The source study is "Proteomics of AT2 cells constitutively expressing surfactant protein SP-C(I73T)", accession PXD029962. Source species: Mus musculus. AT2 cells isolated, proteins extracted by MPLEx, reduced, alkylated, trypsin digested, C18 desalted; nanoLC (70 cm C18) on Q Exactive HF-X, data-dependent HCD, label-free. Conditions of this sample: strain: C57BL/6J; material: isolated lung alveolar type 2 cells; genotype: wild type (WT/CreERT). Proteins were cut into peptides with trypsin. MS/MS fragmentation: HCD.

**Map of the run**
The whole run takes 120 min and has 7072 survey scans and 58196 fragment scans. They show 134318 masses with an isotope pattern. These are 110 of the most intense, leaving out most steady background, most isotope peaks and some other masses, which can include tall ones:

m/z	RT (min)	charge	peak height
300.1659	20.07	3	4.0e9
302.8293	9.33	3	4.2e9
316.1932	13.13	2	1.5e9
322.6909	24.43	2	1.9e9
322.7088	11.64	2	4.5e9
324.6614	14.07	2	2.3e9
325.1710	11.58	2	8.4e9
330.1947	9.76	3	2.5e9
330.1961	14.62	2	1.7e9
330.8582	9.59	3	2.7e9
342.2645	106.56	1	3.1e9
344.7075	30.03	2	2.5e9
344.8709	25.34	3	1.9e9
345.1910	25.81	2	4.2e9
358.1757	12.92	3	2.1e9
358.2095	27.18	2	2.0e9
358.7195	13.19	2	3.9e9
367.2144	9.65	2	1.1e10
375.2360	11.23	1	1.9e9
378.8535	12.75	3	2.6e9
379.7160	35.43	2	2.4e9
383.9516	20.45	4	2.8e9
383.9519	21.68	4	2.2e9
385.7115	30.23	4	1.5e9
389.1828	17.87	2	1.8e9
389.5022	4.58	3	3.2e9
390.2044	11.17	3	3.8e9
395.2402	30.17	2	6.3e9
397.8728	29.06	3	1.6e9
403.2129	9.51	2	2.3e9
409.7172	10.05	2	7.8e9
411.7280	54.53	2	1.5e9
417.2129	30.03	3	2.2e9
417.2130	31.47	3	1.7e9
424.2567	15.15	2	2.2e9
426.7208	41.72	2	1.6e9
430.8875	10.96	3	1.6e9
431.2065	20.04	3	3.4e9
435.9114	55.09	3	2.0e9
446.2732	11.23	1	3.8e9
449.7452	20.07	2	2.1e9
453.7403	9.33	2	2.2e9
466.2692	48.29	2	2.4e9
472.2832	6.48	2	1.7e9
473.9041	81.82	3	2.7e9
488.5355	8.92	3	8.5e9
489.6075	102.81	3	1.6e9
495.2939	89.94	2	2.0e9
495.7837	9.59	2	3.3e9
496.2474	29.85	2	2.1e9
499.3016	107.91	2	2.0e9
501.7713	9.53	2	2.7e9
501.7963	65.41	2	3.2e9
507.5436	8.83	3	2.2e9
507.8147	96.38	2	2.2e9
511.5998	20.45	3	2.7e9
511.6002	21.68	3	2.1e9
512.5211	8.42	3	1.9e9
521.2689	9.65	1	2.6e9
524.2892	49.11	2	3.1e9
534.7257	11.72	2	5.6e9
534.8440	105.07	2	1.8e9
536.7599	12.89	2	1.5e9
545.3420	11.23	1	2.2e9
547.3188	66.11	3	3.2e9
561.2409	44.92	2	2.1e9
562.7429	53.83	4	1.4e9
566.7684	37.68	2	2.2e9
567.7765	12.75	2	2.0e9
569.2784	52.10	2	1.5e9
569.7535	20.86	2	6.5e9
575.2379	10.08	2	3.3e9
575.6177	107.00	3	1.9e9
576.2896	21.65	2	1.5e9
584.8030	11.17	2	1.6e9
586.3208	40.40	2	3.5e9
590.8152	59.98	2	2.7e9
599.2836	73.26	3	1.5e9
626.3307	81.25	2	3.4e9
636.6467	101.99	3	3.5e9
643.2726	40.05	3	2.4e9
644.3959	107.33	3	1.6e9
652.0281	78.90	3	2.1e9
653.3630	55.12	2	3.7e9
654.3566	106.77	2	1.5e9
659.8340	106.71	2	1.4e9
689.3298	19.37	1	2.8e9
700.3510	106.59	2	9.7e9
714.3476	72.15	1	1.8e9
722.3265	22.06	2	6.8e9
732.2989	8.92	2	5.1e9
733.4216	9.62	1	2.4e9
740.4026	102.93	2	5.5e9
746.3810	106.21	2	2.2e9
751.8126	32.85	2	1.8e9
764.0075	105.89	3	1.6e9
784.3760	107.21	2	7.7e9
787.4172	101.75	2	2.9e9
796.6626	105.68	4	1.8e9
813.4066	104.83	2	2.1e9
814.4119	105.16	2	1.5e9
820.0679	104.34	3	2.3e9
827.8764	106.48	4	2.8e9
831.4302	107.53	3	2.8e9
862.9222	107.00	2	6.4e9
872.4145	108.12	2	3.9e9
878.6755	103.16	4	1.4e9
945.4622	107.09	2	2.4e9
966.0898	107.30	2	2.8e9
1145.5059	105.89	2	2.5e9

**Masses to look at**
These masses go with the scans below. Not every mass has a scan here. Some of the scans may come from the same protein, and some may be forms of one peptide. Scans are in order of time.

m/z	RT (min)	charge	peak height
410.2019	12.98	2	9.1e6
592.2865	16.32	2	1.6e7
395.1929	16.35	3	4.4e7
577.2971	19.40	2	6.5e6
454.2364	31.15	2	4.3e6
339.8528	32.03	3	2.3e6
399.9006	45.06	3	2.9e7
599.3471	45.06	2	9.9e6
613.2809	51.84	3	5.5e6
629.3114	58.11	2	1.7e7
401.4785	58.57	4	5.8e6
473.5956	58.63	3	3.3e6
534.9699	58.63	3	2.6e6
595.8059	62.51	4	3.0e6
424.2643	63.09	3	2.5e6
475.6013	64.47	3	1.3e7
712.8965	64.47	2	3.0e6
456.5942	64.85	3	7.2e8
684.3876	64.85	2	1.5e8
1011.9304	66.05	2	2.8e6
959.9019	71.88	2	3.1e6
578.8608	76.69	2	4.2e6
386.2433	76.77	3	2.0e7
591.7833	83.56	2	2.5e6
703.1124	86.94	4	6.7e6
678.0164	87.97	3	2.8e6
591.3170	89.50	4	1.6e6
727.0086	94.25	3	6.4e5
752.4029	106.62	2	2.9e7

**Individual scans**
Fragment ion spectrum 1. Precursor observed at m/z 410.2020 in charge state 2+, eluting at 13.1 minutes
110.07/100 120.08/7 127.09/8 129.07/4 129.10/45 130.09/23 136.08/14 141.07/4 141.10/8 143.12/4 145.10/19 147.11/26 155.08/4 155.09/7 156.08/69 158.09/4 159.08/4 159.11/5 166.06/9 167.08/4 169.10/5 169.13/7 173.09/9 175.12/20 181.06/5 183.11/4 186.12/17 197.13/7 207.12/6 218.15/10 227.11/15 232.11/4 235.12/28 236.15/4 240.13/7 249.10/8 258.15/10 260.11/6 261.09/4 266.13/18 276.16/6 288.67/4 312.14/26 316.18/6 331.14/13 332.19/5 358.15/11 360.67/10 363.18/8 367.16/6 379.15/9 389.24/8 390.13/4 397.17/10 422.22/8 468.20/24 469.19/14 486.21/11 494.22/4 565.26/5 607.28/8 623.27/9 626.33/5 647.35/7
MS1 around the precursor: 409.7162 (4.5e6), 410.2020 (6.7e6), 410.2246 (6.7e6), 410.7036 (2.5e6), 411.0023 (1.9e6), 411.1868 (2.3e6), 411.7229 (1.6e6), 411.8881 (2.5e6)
Best hit: VPEM[+15.9949]EAK (firm)
From: Testis-expressed protein 2 (Tex2, Q6ZPJ0)
Fragment assignments: 129.10 y1-H2O | 130.09 y1-NH3 | 147.11 y1 | 169.13 a2 | 197.13 b2 | 218.15 y2 | 312.14 y5²⁺ | 360.67 y6²⁺ | 623.27 y5

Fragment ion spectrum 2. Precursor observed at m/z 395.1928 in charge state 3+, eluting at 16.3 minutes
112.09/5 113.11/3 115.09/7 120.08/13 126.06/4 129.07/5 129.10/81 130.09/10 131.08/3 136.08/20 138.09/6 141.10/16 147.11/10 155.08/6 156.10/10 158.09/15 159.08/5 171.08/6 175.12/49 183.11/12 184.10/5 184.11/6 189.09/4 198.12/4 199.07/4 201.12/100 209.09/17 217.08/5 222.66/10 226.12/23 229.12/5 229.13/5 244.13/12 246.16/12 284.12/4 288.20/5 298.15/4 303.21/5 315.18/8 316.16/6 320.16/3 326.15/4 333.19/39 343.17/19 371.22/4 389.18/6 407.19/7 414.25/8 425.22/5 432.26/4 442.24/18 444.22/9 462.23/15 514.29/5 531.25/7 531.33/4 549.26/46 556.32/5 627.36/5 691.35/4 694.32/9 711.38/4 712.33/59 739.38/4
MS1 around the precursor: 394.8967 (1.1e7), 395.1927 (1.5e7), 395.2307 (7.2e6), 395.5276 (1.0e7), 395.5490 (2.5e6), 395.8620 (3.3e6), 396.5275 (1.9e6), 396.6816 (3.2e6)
Best hit: DLDKYSESAR (firm)
From: Lysophosphatidylcholine acyltransferase 1 (Lpcat1, Q3TFD2)
Fragment assignments: 112.09 R-NH3 immonium | 131.08 SA-CO internal | 136.08 Y immonium | 158.09 y1-NH3 | 159.08 SA internal | 175.12 y1 | 189.09 SE-CO internal | 199.07 SE-H2O internal | 201.12 a2 | 217.08 SE internal | 229.12 b2 | 229.13 y2-NH3 | 244.13 DK internal | 246.16 y2 | 315.18 y3-H2O | 316.16 y3-NH3 | 333.19 y3 | 407.19 DKY internal | 444.22 y4-H2O | 462.23 y4 | 531.25 y5-H2O | 549.26 y5 | 694.32 y6-H2O | 712.33 y6

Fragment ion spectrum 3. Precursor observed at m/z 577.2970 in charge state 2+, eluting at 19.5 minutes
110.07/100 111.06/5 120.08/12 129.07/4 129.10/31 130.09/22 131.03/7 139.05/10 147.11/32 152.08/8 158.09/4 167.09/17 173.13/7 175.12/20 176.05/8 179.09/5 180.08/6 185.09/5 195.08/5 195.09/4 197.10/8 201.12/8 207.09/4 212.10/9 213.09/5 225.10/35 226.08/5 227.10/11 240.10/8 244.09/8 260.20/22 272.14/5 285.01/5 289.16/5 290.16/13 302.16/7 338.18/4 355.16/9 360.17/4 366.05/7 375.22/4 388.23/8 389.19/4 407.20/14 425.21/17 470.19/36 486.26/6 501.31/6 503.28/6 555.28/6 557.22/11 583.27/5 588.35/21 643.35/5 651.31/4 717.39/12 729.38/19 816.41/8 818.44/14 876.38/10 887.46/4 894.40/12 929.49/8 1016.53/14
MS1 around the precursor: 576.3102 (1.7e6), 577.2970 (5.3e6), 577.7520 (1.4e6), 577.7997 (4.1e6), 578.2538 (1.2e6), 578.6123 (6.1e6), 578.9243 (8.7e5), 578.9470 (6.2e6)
Best hit: HSLSPEQDIK (firm)
From: Acyl-coenzyme A thioesterase 9, mitochondrial (Acot9, Q9R0X4) (or a close relative)
Fragment assignments: 110.07 H immonium | 129.10 y1-H2O | 130.09 y1-NH3 | 147.11 y1 | 173.13 SL-CO internal | 185.09 SP internal | 197.10 a2 | 201.12 SL internal | 207.09 b2-H2O | 225.10 b2 | 227.10 PE internal | 244.09 QD internal | 260.20 y2 | 338.18 b3 | 355.16 PEQ internal | 375.22 y3 | 407.20 b4-H2O | 425.21 b4 | 470.19 PEQD internal | 486.26 y4-NH3 | 503.28 y4 | 583.27 PEQDI internal | 651.31 b6 | 729.38 y6 | 816.41 y7 | 876.38 b8-H2O | 894.40 b8 | 929.49 y8 | 1016.53 y9

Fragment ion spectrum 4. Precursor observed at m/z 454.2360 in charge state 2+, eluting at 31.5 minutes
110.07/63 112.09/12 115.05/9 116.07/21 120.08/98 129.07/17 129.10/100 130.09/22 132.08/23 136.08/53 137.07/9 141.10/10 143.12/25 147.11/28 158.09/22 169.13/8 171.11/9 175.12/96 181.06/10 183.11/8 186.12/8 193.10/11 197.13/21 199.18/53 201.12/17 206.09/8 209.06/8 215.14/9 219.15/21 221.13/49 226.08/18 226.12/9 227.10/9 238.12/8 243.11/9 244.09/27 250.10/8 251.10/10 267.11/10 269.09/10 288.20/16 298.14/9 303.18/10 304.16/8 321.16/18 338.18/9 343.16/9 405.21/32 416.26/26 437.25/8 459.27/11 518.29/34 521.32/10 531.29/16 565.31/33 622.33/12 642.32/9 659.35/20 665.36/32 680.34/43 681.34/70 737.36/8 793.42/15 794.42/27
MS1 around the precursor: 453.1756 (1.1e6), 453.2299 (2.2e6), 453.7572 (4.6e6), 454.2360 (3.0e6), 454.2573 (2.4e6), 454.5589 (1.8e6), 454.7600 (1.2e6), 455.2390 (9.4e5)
Best hit: NQFLTER (firm)
From: Centriolin (Cntrl, A2AL36)
Fragment assignments: 112.09 R-NH3 immonium | 120.08 F immonium | 158.09 y1-NH3 | 175.12 y1 | 226.08 b2-NH3 | 243.11 b2 | 304.16 y2 | 405.21 y3 | 518.29 y4 | 665.36 y5 | 793.42 y6

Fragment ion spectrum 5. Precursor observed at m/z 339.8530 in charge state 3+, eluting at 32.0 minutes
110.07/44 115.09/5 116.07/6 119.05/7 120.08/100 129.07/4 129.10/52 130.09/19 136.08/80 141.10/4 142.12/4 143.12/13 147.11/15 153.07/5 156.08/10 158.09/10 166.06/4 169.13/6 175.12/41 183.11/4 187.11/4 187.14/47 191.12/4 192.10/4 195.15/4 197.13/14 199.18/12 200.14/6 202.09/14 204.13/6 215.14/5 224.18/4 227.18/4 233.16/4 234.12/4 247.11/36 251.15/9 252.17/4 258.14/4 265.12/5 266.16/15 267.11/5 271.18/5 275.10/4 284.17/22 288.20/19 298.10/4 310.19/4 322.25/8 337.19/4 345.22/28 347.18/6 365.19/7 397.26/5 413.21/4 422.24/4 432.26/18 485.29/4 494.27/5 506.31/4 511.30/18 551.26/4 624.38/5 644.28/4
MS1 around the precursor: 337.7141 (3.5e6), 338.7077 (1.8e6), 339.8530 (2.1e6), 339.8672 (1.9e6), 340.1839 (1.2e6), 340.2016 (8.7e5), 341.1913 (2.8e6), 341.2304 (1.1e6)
Best hit: no confident match

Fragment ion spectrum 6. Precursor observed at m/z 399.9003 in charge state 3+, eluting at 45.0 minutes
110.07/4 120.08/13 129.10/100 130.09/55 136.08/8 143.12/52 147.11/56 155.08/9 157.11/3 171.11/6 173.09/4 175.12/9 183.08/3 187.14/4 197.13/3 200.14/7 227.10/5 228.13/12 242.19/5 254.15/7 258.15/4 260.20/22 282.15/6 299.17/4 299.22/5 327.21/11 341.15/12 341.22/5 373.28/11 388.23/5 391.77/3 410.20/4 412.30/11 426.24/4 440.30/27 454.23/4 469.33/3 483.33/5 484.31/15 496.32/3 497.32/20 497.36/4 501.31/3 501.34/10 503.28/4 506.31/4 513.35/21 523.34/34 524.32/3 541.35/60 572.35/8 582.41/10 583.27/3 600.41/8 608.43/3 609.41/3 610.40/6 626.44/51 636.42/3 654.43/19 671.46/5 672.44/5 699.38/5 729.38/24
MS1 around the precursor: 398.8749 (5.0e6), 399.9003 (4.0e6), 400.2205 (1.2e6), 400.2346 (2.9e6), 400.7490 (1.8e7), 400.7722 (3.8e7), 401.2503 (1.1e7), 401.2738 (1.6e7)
Best hit: GLGLKPENLEK (firm)
From: Lysophosphatidylcholine acyltransferase 1 (Lpcat1, Q3TFD2)
Fragment assignments: 129.10 y1-H2O | 130.09 y1-NH3 | 143.12 a2 | 147.11 y1 | 171.11 b2 | 200.14 a3 | 228.13 b3 | 258.15 y2-H2O | 341.15 PEN internal | 341.22 b4 | 454.23 PENL internal | 503.28 y4 | 583.27 PENLE internal | 729.38 y6

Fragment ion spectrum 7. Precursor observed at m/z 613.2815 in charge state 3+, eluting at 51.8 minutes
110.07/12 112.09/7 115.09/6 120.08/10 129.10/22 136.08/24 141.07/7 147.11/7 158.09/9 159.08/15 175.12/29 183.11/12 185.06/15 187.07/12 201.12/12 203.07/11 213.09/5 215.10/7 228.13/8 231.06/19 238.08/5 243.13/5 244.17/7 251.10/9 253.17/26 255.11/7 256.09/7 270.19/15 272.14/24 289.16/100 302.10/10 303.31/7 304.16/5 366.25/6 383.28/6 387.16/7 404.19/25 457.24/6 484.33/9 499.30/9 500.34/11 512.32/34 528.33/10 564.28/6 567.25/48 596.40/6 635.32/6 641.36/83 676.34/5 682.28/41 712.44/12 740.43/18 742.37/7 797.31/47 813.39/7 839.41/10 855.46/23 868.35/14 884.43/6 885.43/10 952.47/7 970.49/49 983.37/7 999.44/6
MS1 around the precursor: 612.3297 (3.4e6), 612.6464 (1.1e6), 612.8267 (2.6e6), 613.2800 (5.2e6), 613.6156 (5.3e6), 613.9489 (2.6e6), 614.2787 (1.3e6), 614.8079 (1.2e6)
Best hit: IRLEEVDDADDYDNR (firm)
From: Calpain-1 catalytic subunit (Capn1, O35350)
Fragment assignments: 112.09 R-NH3 immonium | 136.08 Y immonium | 158.09 y1-NH3 | 159.08 DA-CO internal | 175.12 y1 | 187.07 DA internal | 203.07 DD-CO internal | 215.10 VD internal | 231.06 DD internal | 243.13 LE internal | 253.17 b2-NH3 | 270.19 b2 | 272.14 y2-NH3 | 289.16 y2 | 302.10 DDA internal | 366.25 b3-NH3 | 383.28 b3 | 387.16 y3-NH3 | 404.19 y3 | 484.33 a4 | 512.32 b4 | 567.25 y4 | 641.36 b5 | 682.28 y5 | 712.44 a6 | 740.43 b6 | 797.31 y6 | 855.46 b7 | 868.35 y7 | 952.47 b8-H2O | 970.49 b8 | 983.37 y8
Another precursor seems to contribute: EVC[+57.0215]GFAPYER (2+), giving 304.16 y2 | 564.28 y4 | 635.32 y5 | 839.41 y7 | 999.44 y8

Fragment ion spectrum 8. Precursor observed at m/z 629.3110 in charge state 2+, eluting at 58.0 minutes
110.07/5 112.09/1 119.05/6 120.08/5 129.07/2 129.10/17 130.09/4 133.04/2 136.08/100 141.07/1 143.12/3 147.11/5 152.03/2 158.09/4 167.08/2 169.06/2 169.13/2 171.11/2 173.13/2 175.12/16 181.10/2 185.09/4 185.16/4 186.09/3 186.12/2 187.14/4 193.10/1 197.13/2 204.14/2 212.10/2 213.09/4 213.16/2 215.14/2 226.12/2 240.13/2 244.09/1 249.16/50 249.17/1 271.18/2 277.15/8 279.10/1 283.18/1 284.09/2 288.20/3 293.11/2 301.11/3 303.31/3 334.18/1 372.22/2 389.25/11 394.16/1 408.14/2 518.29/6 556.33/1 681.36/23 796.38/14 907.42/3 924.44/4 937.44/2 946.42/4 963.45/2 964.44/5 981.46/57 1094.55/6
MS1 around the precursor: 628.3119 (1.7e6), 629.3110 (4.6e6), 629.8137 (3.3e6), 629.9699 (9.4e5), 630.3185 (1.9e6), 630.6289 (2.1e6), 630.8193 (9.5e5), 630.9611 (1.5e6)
Best hit: YLGQDYETLR (firm)
From: Calpain-1 catalytic subunit (Capn1, O35350)
Fragment assignments: 112.09 R-NH3 immonium | 136.08 Y immonium | 143.12 LG-CO internal | 158.09 y1-NH3 | 171.11 LG internal | 175.12 y1 | 186.09 GQ internal | 187.14 TL-CO internal | 197.13 TL-H2O internal | 215.14 TL internal | 244.09 QD internal | 249.16 a2 | 271.18 y2-NH3 | 277.15 b2 | 279.10 DY internal | 288.20 y2 | 293.11 YE internal | 301.11 GQD internal | 334.18 b3 | 372.22 y3-NH3 | 389.25 y3 | 394.16 YET internal | 408.14 DYE internal | 518.29 y4 | 681.36 y5 | 796.38 y6 | 907.42 y7-NH3 | 924.44 y7 | 963.45 y8-H2O | 964.44 y8-NH3 | 981.46 y8 | 1094.55 y9

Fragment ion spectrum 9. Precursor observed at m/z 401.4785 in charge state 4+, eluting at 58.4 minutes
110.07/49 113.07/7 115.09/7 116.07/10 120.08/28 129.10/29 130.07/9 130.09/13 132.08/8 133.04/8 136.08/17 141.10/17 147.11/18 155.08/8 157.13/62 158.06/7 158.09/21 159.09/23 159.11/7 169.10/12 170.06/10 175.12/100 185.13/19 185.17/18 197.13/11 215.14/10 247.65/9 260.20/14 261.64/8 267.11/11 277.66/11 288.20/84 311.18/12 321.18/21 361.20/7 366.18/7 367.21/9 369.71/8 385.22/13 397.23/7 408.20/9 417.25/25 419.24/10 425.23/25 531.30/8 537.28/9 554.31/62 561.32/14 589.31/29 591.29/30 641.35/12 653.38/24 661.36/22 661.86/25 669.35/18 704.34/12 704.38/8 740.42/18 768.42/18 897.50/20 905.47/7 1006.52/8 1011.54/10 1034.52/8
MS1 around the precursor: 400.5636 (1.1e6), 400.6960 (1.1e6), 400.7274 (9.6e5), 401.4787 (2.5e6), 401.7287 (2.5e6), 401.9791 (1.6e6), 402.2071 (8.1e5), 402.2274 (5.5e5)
Best hit: LAPPGRNPFVHELR (firm)
From: Lysophosphatidylcholine acyltransferase 1 (Lpcat1, Q3TFD2)
Fragment assignments: 110.07 H immonium | 120.08 F immonium | 141.10 AP-CO internal | 155.08 PG internal | 157.13 a2 | 158.09 y1-NH3 | 169.10 AP internal | 175.12 y1 | 185.13 b2 | 267.11 HE internal | 277.66 y4²⁺ | 288.20 y2 | 311.18 PGR internal | 366.18 VHE internal | 417.25 y3 | 425.23 PGRN internal | 537.28 y4-NH3 | 554.31 y4 | 653.38 y5 | 661.36 y11²⁺ | 661.86 y11²⁺ isotope | 669.35 PGRNPF internal | 897.50 y7 | 1011.54 y8

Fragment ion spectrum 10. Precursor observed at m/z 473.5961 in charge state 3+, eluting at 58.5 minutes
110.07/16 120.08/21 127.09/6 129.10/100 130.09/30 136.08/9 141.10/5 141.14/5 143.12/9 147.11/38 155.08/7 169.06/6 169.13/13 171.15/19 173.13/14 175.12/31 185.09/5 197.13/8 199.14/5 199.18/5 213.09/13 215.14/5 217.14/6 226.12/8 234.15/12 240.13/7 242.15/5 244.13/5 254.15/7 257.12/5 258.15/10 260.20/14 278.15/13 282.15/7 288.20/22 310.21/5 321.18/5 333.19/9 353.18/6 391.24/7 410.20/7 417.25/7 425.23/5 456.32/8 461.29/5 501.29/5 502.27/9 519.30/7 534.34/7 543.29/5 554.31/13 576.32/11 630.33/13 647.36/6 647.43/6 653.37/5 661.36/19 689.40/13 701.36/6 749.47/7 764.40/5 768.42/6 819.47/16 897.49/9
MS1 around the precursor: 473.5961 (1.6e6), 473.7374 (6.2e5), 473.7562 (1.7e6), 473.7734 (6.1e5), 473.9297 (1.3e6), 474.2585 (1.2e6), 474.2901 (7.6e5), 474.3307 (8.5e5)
Against scan 9, the neutral mass is about 184.12 Da lighter. The peaks in common include that scan's y1, y2, y3, y4, y5, y7 and y11²⁺.
Best hit: PPGRNPFVHELR (firm)
From: Lysophosphatidylcholine acyltransferase 1 (Lpcat1, Q3TFD2)
Fragment assignments: 110.07 H immonium | 120.08 F immonium | 175.12 y1 | 288.20 y2 | 417.25 y3 | 554.31 y4 | 653.37 y5 | 661.36 y11²⁺ | 897.49 y7

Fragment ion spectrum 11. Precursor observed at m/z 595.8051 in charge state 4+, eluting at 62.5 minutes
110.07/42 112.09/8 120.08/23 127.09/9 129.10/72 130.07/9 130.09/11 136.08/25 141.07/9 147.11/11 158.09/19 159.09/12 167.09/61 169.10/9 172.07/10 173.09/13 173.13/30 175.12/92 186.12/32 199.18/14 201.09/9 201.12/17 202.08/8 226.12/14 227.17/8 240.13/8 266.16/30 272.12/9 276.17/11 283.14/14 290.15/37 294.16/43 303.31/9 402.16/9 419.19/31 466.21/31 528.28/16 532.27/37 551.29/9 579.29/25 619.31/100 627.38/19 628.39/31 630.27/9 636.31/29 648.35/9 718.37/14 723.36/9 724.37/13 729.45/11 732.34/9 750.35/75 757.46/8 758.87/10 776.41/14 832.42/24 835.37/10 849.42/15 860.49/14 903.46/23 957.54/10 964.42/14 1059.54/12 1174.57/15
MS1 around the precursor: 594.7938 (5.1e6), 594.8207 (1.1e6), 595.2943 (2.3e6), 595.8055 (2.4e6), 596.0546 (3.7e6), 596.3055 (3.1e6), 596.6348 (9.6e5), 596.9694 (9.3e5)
Best hit: [+57.0215]-HVGDLGNVTAGKDGVANVSIEDR (tentative) or H[+57.0215]VGDLGNVTAGKDGVANVSIEDR (speculative)
From: Superoxide dismutase [Cu-Zn] (Sod1, P08228), if the peptide is right
Fragment assignments (top candidate): 110.07 H immonium | 112.09 R-NH3 immonium | 158.09 y1-NH3 | 167.09 a1 | 172.07 GN internal | 173.09 TA internal | 173.13 VT-CO internal | 175.12 y1 | 186.12 GK internal | 201.12 VT internal | 266.16 a2 | 272.12 VGD internal | 290.15 y2 | 294.16 b2 | 402.16 y3-NH3 | 419.19 y3 | 466.21 b4 | 532.27 y4 | 551.29 a5 | 579.29 b5 | 619.31 y5 | 636.31 b6 | 718.37 y6 | 732.34 b7-H2O | 750.35 b7 | 832.42 y7 | 849.42 b8 | 903.46 y8 | 1059.54 y10 | 1174.57 y11

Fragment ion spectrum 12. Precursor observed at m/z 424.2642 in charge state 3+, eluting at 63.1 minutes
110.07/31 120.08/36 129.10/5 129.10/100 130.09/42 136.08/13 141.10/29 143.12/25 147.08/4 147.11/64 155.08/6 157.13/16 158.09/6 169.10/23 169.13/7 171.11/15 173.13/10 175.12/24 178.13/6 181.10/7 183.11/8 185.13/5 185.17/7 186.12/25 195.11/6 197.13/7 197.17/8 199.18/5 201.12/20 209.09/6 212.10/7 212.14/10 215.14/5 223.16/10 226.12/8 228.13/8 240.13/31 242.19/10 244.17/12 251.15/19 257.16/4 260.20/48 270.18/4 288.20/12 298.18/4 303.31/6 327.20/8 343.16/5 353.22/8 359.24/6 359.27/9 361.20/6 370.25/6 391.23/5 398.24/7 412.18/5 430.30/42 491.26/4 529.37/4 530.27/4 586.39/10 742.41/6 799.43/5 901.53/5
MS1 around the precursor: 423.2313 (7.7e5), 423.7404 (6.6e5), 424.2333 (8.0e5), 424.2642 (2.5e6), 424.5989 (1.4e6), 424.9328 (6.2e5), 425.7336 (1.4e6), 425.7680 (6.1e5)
Best hit: [+57.0215]-LAKLSDGVAVLK (tentative) or LAK[+57.0215]LSDGVAVLK (speculative)
From: 60 kDa heat shock protein, mitochondrial (Hspd1, P63038), if the peptide is right
Fragment assignments (top candidate): 129.10 y1-H2O | 130.09 y1-NH3 | 143.12 a1 | 147.11 y1 | 171.11 b1 | 228.13 GVA internal | 242.19 y2-H2O | 260.20 y2 | 270.18 VAV internal | 327.20 GVAV internal | 343.16 DGVA internal | 353.22 b3-NH3 | 359.27 y3 | 370.25 b3 | 430.30 y4 | 529.37 y5 | 586.39 y6 | 742.41 b7 | 901.53 y9

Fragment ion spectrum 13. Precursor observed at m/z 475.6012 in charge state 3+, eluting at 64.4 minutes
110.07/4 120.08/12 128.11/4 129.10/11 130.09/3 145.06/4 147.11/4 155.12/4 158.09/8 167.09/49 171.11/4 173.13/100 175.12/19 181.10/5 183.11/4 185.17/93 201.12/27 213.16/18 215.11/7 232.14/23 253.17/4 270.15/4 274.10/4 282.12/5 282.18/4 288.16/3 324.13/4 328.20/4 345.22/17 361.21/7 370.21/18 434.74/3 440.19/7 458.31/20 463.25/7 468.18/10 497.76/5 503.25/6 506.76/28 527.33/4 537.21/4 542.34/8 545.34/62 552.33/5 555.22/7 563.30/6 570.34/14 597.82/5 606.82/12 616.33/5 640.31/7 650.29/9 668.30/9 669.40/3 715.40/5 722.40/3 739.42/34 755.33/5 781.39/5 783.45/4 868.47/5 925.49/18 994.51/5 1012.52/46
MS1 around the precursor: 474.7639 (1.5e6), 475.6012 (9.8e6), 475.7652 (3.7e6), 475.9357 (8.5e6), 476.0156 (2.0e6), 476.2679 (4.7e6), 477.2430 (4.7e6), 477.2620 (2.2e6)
Best hit: VISLSGEH[+57.0215]SIIGR (good)
From: Superoxide dismutase [Cu-Zn] (Sod1, P08228)
Fragment assignments: 110.07 H immonium | 145.06 SG internal | 158.09 y1-NH3 | 171.11 IG internal | 173.13 IS-CO internal | 175.12 y1 | 183.11 IS-H2O internal | 185.17 a2 | 201.12 IS internal | 213.16 b2 | 215.11 y2-NH3 | 232.14 y2 | 270.15 SLS-H2O internal | 274.10 SGE internal | 282.12 H[+57.0215]S internal | 282.18 b3-H2O | 288.16 SLS internal | 324.13 EH[+57.0215] internal | 328.20 y3-NH3 | 345.22 y3 | 361.21 y6-H2O²⁺ | 370.21 y6²⁺ | 434.74 y7²⁺ | 458.31 y4 | 463.25 y8²⁺ | 468.18 SGEH[+57.0215] internal | 497.76 y9-H2O²⁺ | 506.76 y9²⁺ | 527.33 y5-H2O | 545.34 y5 | 563.30 y10²⁺ | 597.82 y11-H2O²⁺ | 606.82 y11²⁺ | 722.40 y6-NH3 | 739.42 y6 | 868.47 y7 | 925.49 y8 | 994.51 y9-H2O | 1012.52 y9

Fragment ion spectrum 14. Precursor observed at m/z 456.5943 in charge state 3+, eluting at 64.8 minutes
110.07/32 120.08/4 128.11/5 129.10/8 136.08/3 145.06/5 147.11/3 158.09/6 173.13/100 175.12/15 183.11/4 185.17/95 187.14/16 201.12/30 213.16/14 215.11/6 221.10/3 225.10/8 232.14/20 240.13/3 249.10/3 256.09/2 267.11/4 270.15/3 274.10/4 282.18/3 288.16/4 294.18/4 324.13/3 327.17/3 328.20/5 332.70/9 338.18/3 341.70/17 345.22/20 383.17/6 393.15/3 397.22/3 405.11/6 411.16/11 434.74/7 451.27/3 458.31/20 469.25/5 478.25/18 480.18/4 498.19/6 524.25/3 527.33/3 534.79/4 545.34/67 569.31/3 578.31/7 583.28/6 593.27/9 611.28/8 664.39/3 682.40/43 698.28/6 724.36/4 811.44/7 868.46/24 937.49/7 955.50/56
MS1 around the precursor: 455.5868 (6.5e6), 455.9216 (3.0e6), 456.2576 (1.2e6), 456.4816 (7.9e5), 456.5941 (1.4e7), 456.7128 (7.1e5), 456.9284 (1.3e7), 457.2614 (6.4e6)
Compared with scan 13, the neutral mass is about 57.02 Da lighter. Recurring here: that scan's b2, y1, y2, y3, y4 and y5. Moved by the same mass, divided by the ion's charge: that scan's y6 to 682.40, y6²⁺ to 341.70, y7 to 811.44, y8 to 868.46, y8²⁺ to 434.74.
Best hit: VISLSGEHSIIGR (firm)
From: Superoxide dismutase [Cu-Zn] (Sod1, P08228)
Fragment assignments: 110.07 H immonium | 145.06 SG internal | 158.09 y1-NH3 | 173.13 IS-CO internal | 175.12 y1 | 183.11 IS-H2O internal | 185.17 a2 | 201.12 IS internal | 213.16 b2 | 215.11 y2-NH3 | 225.10 HS internal | 232.14 y2 | 249.10 EH-H2O internal | 256.09 SGE-H2O internal | 267.11 EH internal | 270.15 SLS-H2O internal | 274.10 SGE internal | 282.18 b3-H2O | 288.16 SLS internal | 324.13 GEH internal | 328.20 y3-NH3 | 332.70 y6-H2O²⁺ | 338.18 HSI internal | 341.70 y6²⁺ | 345.22 y3 | 397.22 y7-H2O²⁺ | 411.16 SGEH internal | 434.74 y8²⁺ | 451.27 HSII internal | 458.31 y4 | 469.25 y9-H2O²⁺ | 478.25 y9²⁺ | 527.33 y5-H2O | 534.79 y10²⁺ | 545.34 y5 | 569.31 y11-H2O²⁺ | 578.31 y11²⁺ | 664.39 y6-H2O | 682.40 y6 | 811.44 y7 | 868.46 y8 | 937.49 y9-H2O | 955.50 y9

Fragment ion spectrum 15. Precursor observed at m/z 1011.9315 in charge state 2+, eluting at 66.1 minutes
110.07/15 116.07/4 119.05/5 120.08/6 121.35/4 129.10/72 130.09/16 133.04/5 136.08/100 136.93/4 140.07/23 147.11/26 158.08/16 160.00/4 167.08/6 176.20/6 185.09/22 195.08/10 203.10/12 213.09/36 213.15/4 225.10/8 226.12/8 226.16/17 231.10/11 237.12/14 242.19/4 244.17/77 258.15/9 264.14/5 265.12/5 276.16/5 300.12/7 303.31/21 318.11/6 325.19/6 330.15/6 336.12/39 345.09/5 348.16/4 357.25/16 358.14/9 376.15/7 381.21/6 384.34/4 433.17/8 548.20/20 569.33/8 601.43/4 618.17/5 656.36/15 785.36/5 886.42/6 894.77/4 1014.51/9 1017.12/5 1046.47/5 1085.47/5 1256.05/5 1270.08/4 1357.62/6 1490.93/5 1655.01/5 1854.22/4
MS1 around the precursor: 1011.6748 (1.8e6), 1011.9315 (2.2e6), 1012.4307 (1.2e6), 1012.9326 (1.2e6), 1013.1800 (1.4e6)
Best hit: unassigned

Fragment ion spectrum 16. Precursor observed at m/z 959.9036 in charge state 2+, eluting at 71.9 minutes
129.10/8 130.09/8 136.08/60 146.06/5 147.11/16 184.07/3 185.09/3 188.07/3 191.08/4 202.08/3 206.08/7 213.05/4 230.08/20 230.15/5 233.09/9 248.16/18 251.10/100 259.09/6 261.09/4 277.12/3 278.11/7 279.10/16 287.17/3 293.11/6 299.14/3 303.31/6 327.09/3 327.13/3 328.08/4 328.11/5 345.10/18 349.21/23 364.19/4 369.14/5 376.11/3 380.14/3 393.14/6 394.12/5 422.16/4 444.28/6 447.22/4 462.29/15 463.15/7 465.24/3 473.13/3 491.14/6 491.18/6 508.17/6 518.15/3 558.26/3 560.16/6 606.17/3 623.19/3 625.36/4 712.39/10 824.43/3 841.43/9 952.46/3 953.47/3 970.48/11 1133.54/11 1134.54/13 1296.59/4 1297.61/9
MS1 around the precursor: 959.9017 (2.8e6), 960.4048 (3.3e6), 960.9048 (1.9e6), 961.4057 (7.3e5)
Best hit: DYNDDYYEESYLTTK (firm)
From: Emerin (Emd, O08579)
Fragment assignments: 129.10 y1-H2O | 130.09 y1-NH3 | 136.08 Y immonium | 147.11 y1 | 202.08 ND-CO internal | 230.08 ND internal | 230.15 y2-H2O | 248.16 y2 | 251.10 a2 | 259.09 EE internal | 261.09 b2-H2O | 278.11 YN internal | 279.10 b2 | 293.11 YE internal | 299.14 YY-CO internal | 327.13 YY internal | 345.10 NDD internal | 349.21 y3 | 364.19 SYL internal | 376.11 b3-NH3 | 380.14 ESY internal | 393.14 b3 | 394.12 DDY internal | 422.16 YEE internal | 444.28 y4-H2O | 462.29 y4 | 465.24 SYLT internal | 491.14 b4-NH3 | 508.17 b4 | 606.17 b5-NH3 | 623.19 b5 | 625.36 y5 | 712.39 y6 | 841.43 y7 | 952.46 y8-H2O | 953.47 y8-H2O isotope | 970.48 y8 | 1133.54 y9 | 1134.54 y9 isotope | 1296.59 y10

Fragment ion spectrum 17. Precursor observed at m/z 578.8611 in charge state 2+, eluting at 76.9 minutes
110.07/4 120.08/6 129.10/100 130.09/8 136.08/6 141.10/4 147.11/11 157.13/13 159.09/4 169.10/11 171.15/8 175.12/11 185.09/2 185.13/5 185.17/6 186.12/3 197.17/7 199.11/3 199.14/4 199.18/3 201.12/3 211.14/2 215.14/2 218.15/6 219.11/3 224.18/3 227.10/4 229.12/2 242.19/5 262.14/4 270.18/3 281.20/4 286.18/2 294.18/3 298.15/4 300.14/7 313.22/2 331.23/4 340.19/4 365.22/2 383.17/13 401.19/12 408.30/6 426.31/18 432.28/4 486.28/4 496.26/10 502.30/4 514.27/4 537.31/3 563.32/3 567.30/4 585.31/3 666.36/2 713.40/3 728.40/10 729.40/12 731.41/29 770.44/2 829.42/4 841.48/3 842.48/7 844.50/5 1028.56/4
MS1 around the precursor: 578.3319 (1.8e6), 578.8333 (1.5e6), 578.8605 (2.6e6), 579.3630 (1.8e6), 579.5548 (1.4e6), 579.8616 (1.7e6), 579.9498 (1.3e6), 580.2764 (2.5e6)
Best hit: ALKIPAMTIAK (firm)
From: 60 kDa heat shock protein, mitochondrial (Hspd1, P63038)
Fragment assignments: 129.10 y1-H2O | 130.09 y1-NH3 | 147.11 y1 | 157.13 a2 | 185.13 b2 | 201.12 y2-NH3 | 218.15 y2 | 286.18 TIA internal | 300.14 PAM internal | 313.22 b3 | 331.23 y3 | 401.19 PAMT internal | 408.30 b4-H2O | 426.31 b4 | 432.28 y4 | 514.27 PAMTI internal | 563.32 y5 | 585.31 PAMTIA internal | 713.40 y7-H2O | 731.41 y7 | 844.50 y8

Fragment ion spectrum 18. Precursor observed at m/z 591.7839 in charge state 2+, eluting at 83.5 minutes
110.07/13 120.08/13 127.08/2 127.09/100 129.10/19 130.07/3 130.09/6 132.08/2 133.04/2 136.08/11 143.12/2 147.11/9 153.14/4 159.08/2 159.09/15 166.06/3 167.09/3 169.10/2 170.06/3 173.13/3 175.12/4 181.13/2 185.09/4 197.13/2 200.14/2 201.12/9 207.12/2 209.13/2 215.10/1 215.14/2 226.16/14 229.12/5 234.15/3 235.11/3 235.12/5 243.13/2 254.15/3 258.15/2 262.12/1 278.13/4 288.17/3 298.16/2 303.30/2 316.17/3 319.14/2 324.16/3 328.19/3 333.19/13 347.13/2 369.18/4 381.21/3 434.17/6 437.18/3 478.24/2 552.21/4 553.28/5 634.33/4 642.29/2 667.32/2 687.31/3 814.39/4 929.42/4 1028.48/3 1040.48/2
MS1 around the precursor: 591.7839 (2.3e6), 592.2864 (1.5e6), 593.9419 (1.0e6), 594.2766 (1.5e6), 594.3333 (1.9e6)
Best hit: [+57.0215]-PVDFNGYWK (good)
From: Retinol-binding protein 1 (Rbp1, Q00915)
Fragment assignments: 120.08 F immonium | 127.09 a1 | 129.10 y1-H2O | 130.09 y1-NH3 | 136.08 Y immonium | 147.11 y1 | 159.09 W immonium | 215.10 VD internal | 226.16 a2 | 254.15 b2 | 262.12 FN internal | 316.17 y2-NH3 | 319.14 FNG internal | 333.19 y2 | 369.18 b3 | 434.17 DFNG internal | 553.28 y4 | 667.32 y5 | 687.31 b6 | 814.39 y6 | 929.42 y7 | 1028.48 y8

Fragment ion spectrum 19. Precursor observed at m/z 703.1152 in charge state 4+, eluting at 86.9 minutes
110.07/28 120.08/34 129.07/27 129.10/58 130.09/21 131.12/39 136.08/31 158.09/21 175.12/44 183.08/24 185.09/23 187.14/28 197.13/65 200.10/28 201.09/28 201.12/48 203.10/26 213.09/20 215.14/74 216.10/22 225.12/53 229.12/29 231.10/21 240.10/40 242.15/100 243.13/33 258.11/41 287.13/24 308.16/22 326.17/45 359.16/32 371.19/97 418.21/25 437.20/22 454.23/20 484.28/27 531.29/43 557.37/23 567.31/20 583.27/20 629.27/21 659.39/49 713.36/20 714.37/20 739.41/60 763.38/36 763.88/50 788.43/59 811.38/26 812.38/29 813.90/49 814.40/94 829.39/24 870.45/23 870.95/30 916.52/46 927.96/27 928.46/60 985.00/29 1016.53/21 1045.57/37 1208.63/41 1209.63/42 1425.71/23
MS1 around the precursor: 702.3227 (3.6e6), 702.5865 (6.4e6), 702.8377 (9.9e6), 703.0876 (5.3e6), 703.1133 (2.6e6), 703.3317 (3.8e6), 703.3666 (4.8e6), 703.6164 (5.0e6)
Best hit: IQEITEQLDITTSEYEKEKLNER (good)
From: 60 kDa heat shock protein, mitochondrial (Hspd1, P63038)
Fragment assignments: 136.08 Y immonium | 158.09 y1-NH3 | 175.12 y1 | 225.12 b2-NH3 | 242.15 b2 | 287.13 y2-NH3 | 359.16 TEQ internal | 371.19 b3 | 418.21 y3 | 484.28 b4 | 531.29 y4 | 567.31 b5-H2O | 659.39 y5 | 714.37 b6 | 763.38 y12²⁺ | 763.88 y12²⁺ isotope | 788.43 y6 | 813.90 y13²⁺ | 814.40 y13²⁺ isotope | 870.45 y14²⁺ | 870.95 y14²⁺ isotope | 916.52 y7 | 927.96 y15²⁺ | 928.46 y15²⁺ isotope | 1045.57 y8 | 1208.63 y9 | 1209.63 y9 isotope

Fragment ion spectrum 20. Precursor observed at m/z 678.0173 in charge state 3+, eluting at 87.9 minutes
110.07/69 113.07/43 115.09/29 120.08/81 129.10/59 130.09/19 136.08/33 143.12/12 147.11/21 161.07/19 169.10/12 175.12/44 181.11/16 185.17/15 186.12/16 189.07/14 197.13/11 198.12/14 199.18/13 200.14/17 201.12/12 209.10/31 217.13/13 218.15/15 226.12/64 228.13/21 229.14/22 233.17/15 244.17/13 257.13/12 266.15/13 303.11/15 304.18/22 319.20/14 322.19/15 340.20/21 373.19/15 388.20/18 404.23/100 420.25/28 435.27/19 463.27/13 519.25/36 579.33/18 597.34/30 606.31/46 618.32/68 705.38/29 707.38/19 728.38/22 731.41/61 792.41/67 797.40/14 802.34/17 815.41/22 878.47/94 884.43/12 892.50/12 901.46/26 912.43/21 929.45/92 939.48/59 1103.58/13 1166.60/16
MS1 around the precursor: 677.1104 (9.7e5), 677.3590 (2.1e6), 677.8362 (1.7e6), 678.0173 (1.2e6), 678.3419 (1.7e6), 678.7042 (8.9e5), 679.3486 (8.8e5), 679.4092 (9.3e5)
Best hit: RPTELMSNPQFIVDGATR (firm)
From: Calpain-1 catalytic subunit (Capn1, O35350)
Fragment assignments: 120.08 F immonium | 175.12 y1 | 373.19 PQF internal | 404.23 y4 | 519.25 y5 | 579.33 b5-H2O | 597.34 b5 | 618.32 y6 | 728.38 b6 | 731.41 y7 | 797.40 b7-H2O | 815.41 b7 | 878.47 y8 | 901.46 a8 | 912.43 b8-NH3 | 929.45 b8 | 1103.58 y10
Another precursor seems to contribute: GMGGLFSVGETTAK (2+), giving 147.11 y1 | 189.07 b2 | 218.15 y2 | 303.11 b4 | 319.20 y3 | 420.25 y4 | 606.31 y6 | 705.38 y7 | 792.41 y8 | 939.48 y9 | 1166.60 y12

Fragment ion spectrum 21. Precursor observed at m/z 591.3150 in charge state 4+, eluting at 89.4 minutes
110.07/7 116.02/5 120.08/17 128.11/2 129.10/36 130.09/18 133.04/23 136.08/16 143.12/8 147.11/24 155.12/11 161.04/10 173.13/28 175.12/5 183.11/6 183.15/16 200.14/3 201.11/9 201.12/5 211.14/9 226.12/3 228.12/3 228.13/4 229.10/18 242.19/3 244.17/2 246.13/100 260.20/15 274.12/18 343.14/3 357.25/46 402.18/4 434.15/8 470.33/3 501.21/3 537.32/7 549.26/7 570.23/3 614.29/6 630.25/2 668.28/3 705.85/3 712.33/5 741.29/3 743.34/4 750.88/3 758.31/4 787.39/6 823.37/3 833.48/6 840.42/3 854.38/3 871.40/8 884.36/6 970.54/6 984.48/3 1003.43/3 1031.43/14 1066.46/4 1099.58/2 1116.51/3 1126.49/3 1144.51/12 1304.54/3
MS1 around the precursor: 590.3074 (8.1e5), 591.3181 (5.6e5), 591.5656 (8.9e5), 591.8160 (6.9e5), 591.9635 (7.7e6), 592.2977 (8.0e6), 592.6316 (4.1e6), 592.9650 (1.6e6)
Compared with scan 2, the neutral mass is about 1178.67 Da heavier. Recurring here: that scan's y1, y5 and y6.
Best hit: GLGLKPENLEKDLDKYSESAR (good)
From: Lysophosphatidylcholine acyltransferase 1 (Lpcat1, Q3TFD2)
Fragment assignments: 136.08 Y immonium | 143.12 a2 | 175.12 y1 | 200.14 a3 | 228.13 b3 | 549.26 y5 | 712.33 y6 | 840.42 y7

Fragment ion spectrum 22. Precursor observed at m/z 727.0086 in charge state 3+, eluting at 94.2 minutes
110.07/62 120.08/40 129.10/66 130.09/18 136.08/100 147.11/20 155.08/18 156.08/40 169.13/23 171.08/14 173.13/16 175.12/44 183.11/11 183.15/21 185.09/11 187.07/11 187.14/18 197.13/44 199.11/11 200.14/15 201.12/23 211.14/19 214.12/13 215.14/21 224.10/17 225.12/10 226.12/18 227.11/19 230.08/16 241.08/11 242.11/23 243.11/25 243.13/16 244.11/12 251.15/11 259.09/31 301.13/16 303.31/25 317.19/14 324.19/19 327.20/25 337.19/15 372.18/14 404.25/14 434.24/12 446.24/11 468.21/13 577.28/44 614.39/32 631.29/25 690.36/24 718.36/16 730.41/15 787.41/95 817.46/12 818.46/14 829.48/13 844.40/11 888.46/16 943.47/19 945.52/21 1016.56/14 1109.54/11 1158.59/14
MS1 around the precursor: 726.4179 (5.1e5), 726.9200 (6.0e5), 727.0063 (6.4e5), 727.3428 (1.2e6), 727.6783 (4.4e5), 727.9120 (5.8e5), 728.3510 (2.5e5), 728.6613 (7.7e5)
Best hit: GANLEEVNDEGYTPLMEAAR (good)
From: Ankyrin repeat and KH domain containing 1 (Ankhd1, E9PUR0)
Fragment assignments: 136.08 Y immonium | 175.12 y1 | 243.11 b3 | 317.19 y3 | 372.18 LEE internal | 446.24 y4 | 468.21 b5-NH3 | 577.28 y5 | 690.36 y6 | 787.41 y7 | 888.46 y8

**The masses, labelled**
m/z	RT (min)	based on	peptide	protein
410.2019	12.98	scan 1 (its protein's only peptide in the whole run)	VPEM[+15.9949]EAK	Tex2 (rests on one peptide)
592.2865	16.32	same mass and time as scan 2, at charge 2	DLDKYSESAR	Lpcat1
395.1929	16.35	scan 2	DLDKYSESAR	Lpcat1
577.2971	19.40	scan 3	HSLSPEQDIK	Acot9 (or a close relative)
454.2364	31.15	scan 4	NQFLTER	Cntrl
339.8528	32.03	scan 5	unknown	-
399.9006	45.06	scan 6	GLGLKPENLEK	Lpcat1
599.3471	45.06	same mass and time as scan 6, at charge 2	GLGLKPENLEK	Lpcat1
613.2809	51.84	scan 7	IRLEEVDDADDYDNR	Capn1
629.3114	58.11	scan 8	YLGQDYETLR	Capn1
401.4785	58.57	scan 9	LAPPGRNPFVHELR	Lpcat1
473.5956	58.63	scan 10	PPGRNPFVHELR	Lpcat1
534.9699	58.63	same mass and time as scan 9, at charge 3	LAPPGRNPFVHELR	Lpcat1
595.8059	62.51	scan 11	[+57.0215]-HVGDLGNVTAGKDGVANVSIEDR (uncertain)	Sod1, if the peptide is right
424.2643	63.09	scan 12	[+57.0215]-LAKLSDGVAVLK (uncertain)	Hspd1, if the peptide is right
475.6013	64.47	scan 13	VISLSGEH[+57.0215]SIIGR	Sod1
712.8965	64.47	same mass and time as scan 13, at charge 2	VISLSGEH[+57.0215]SIIGR	Sod1
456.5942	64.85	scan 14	VISLSGEHSIIGR	Sod1
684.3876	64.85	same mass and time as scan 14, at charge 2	VISLSGEHSIIGR	Sod1
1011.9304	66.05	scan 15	unknown	-
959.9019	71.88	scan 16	DYNDDYYEESYLTTK	Emd
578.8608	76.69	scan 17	ALKIPAMTIAK	Hspd1
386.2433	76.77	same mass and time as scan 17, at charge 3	ALKIPAMTIAK	Hspd1
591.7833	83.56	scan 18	[+57.0215]-PVDFNGYWK	Rbp1
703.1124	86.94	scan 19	IQEITEQLDITTSEYEKEKLNER	Hspd1
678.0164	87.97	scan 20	RPTELMSNPQFIVDGATR	Capn1
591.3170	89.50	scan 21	GLGLKPENLEKDLDKYSESAR	Lpcat1
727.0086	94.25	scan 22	GANLEEVNDEGYTPLMEAAR	Ankhd1
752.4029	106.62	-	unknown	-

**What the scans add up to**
- Scans 2, 6, 9, 10 and 21: 5 peptides of Lysophosphatidylcholine acyltransferase 1 (Lpcat1, Q3TFD2). These scans cover residues 24-37 and 340-360 of its 534 residues.
- Scans 7, 8 and 20: 3 peptides of Calpain-1 catalytic subunit (Capn1, O35350). These scans cover residues 37-46, 87-104 and 399-413 of its 713 residues.
- Scans 17 and 19: 2 peptides of 60 kDa heat shock protein, mitochondrial (Hspd1, P63038). These scans cover residues 371-393 and 471-481 of its 573 residues. Scan 12 may belong here too.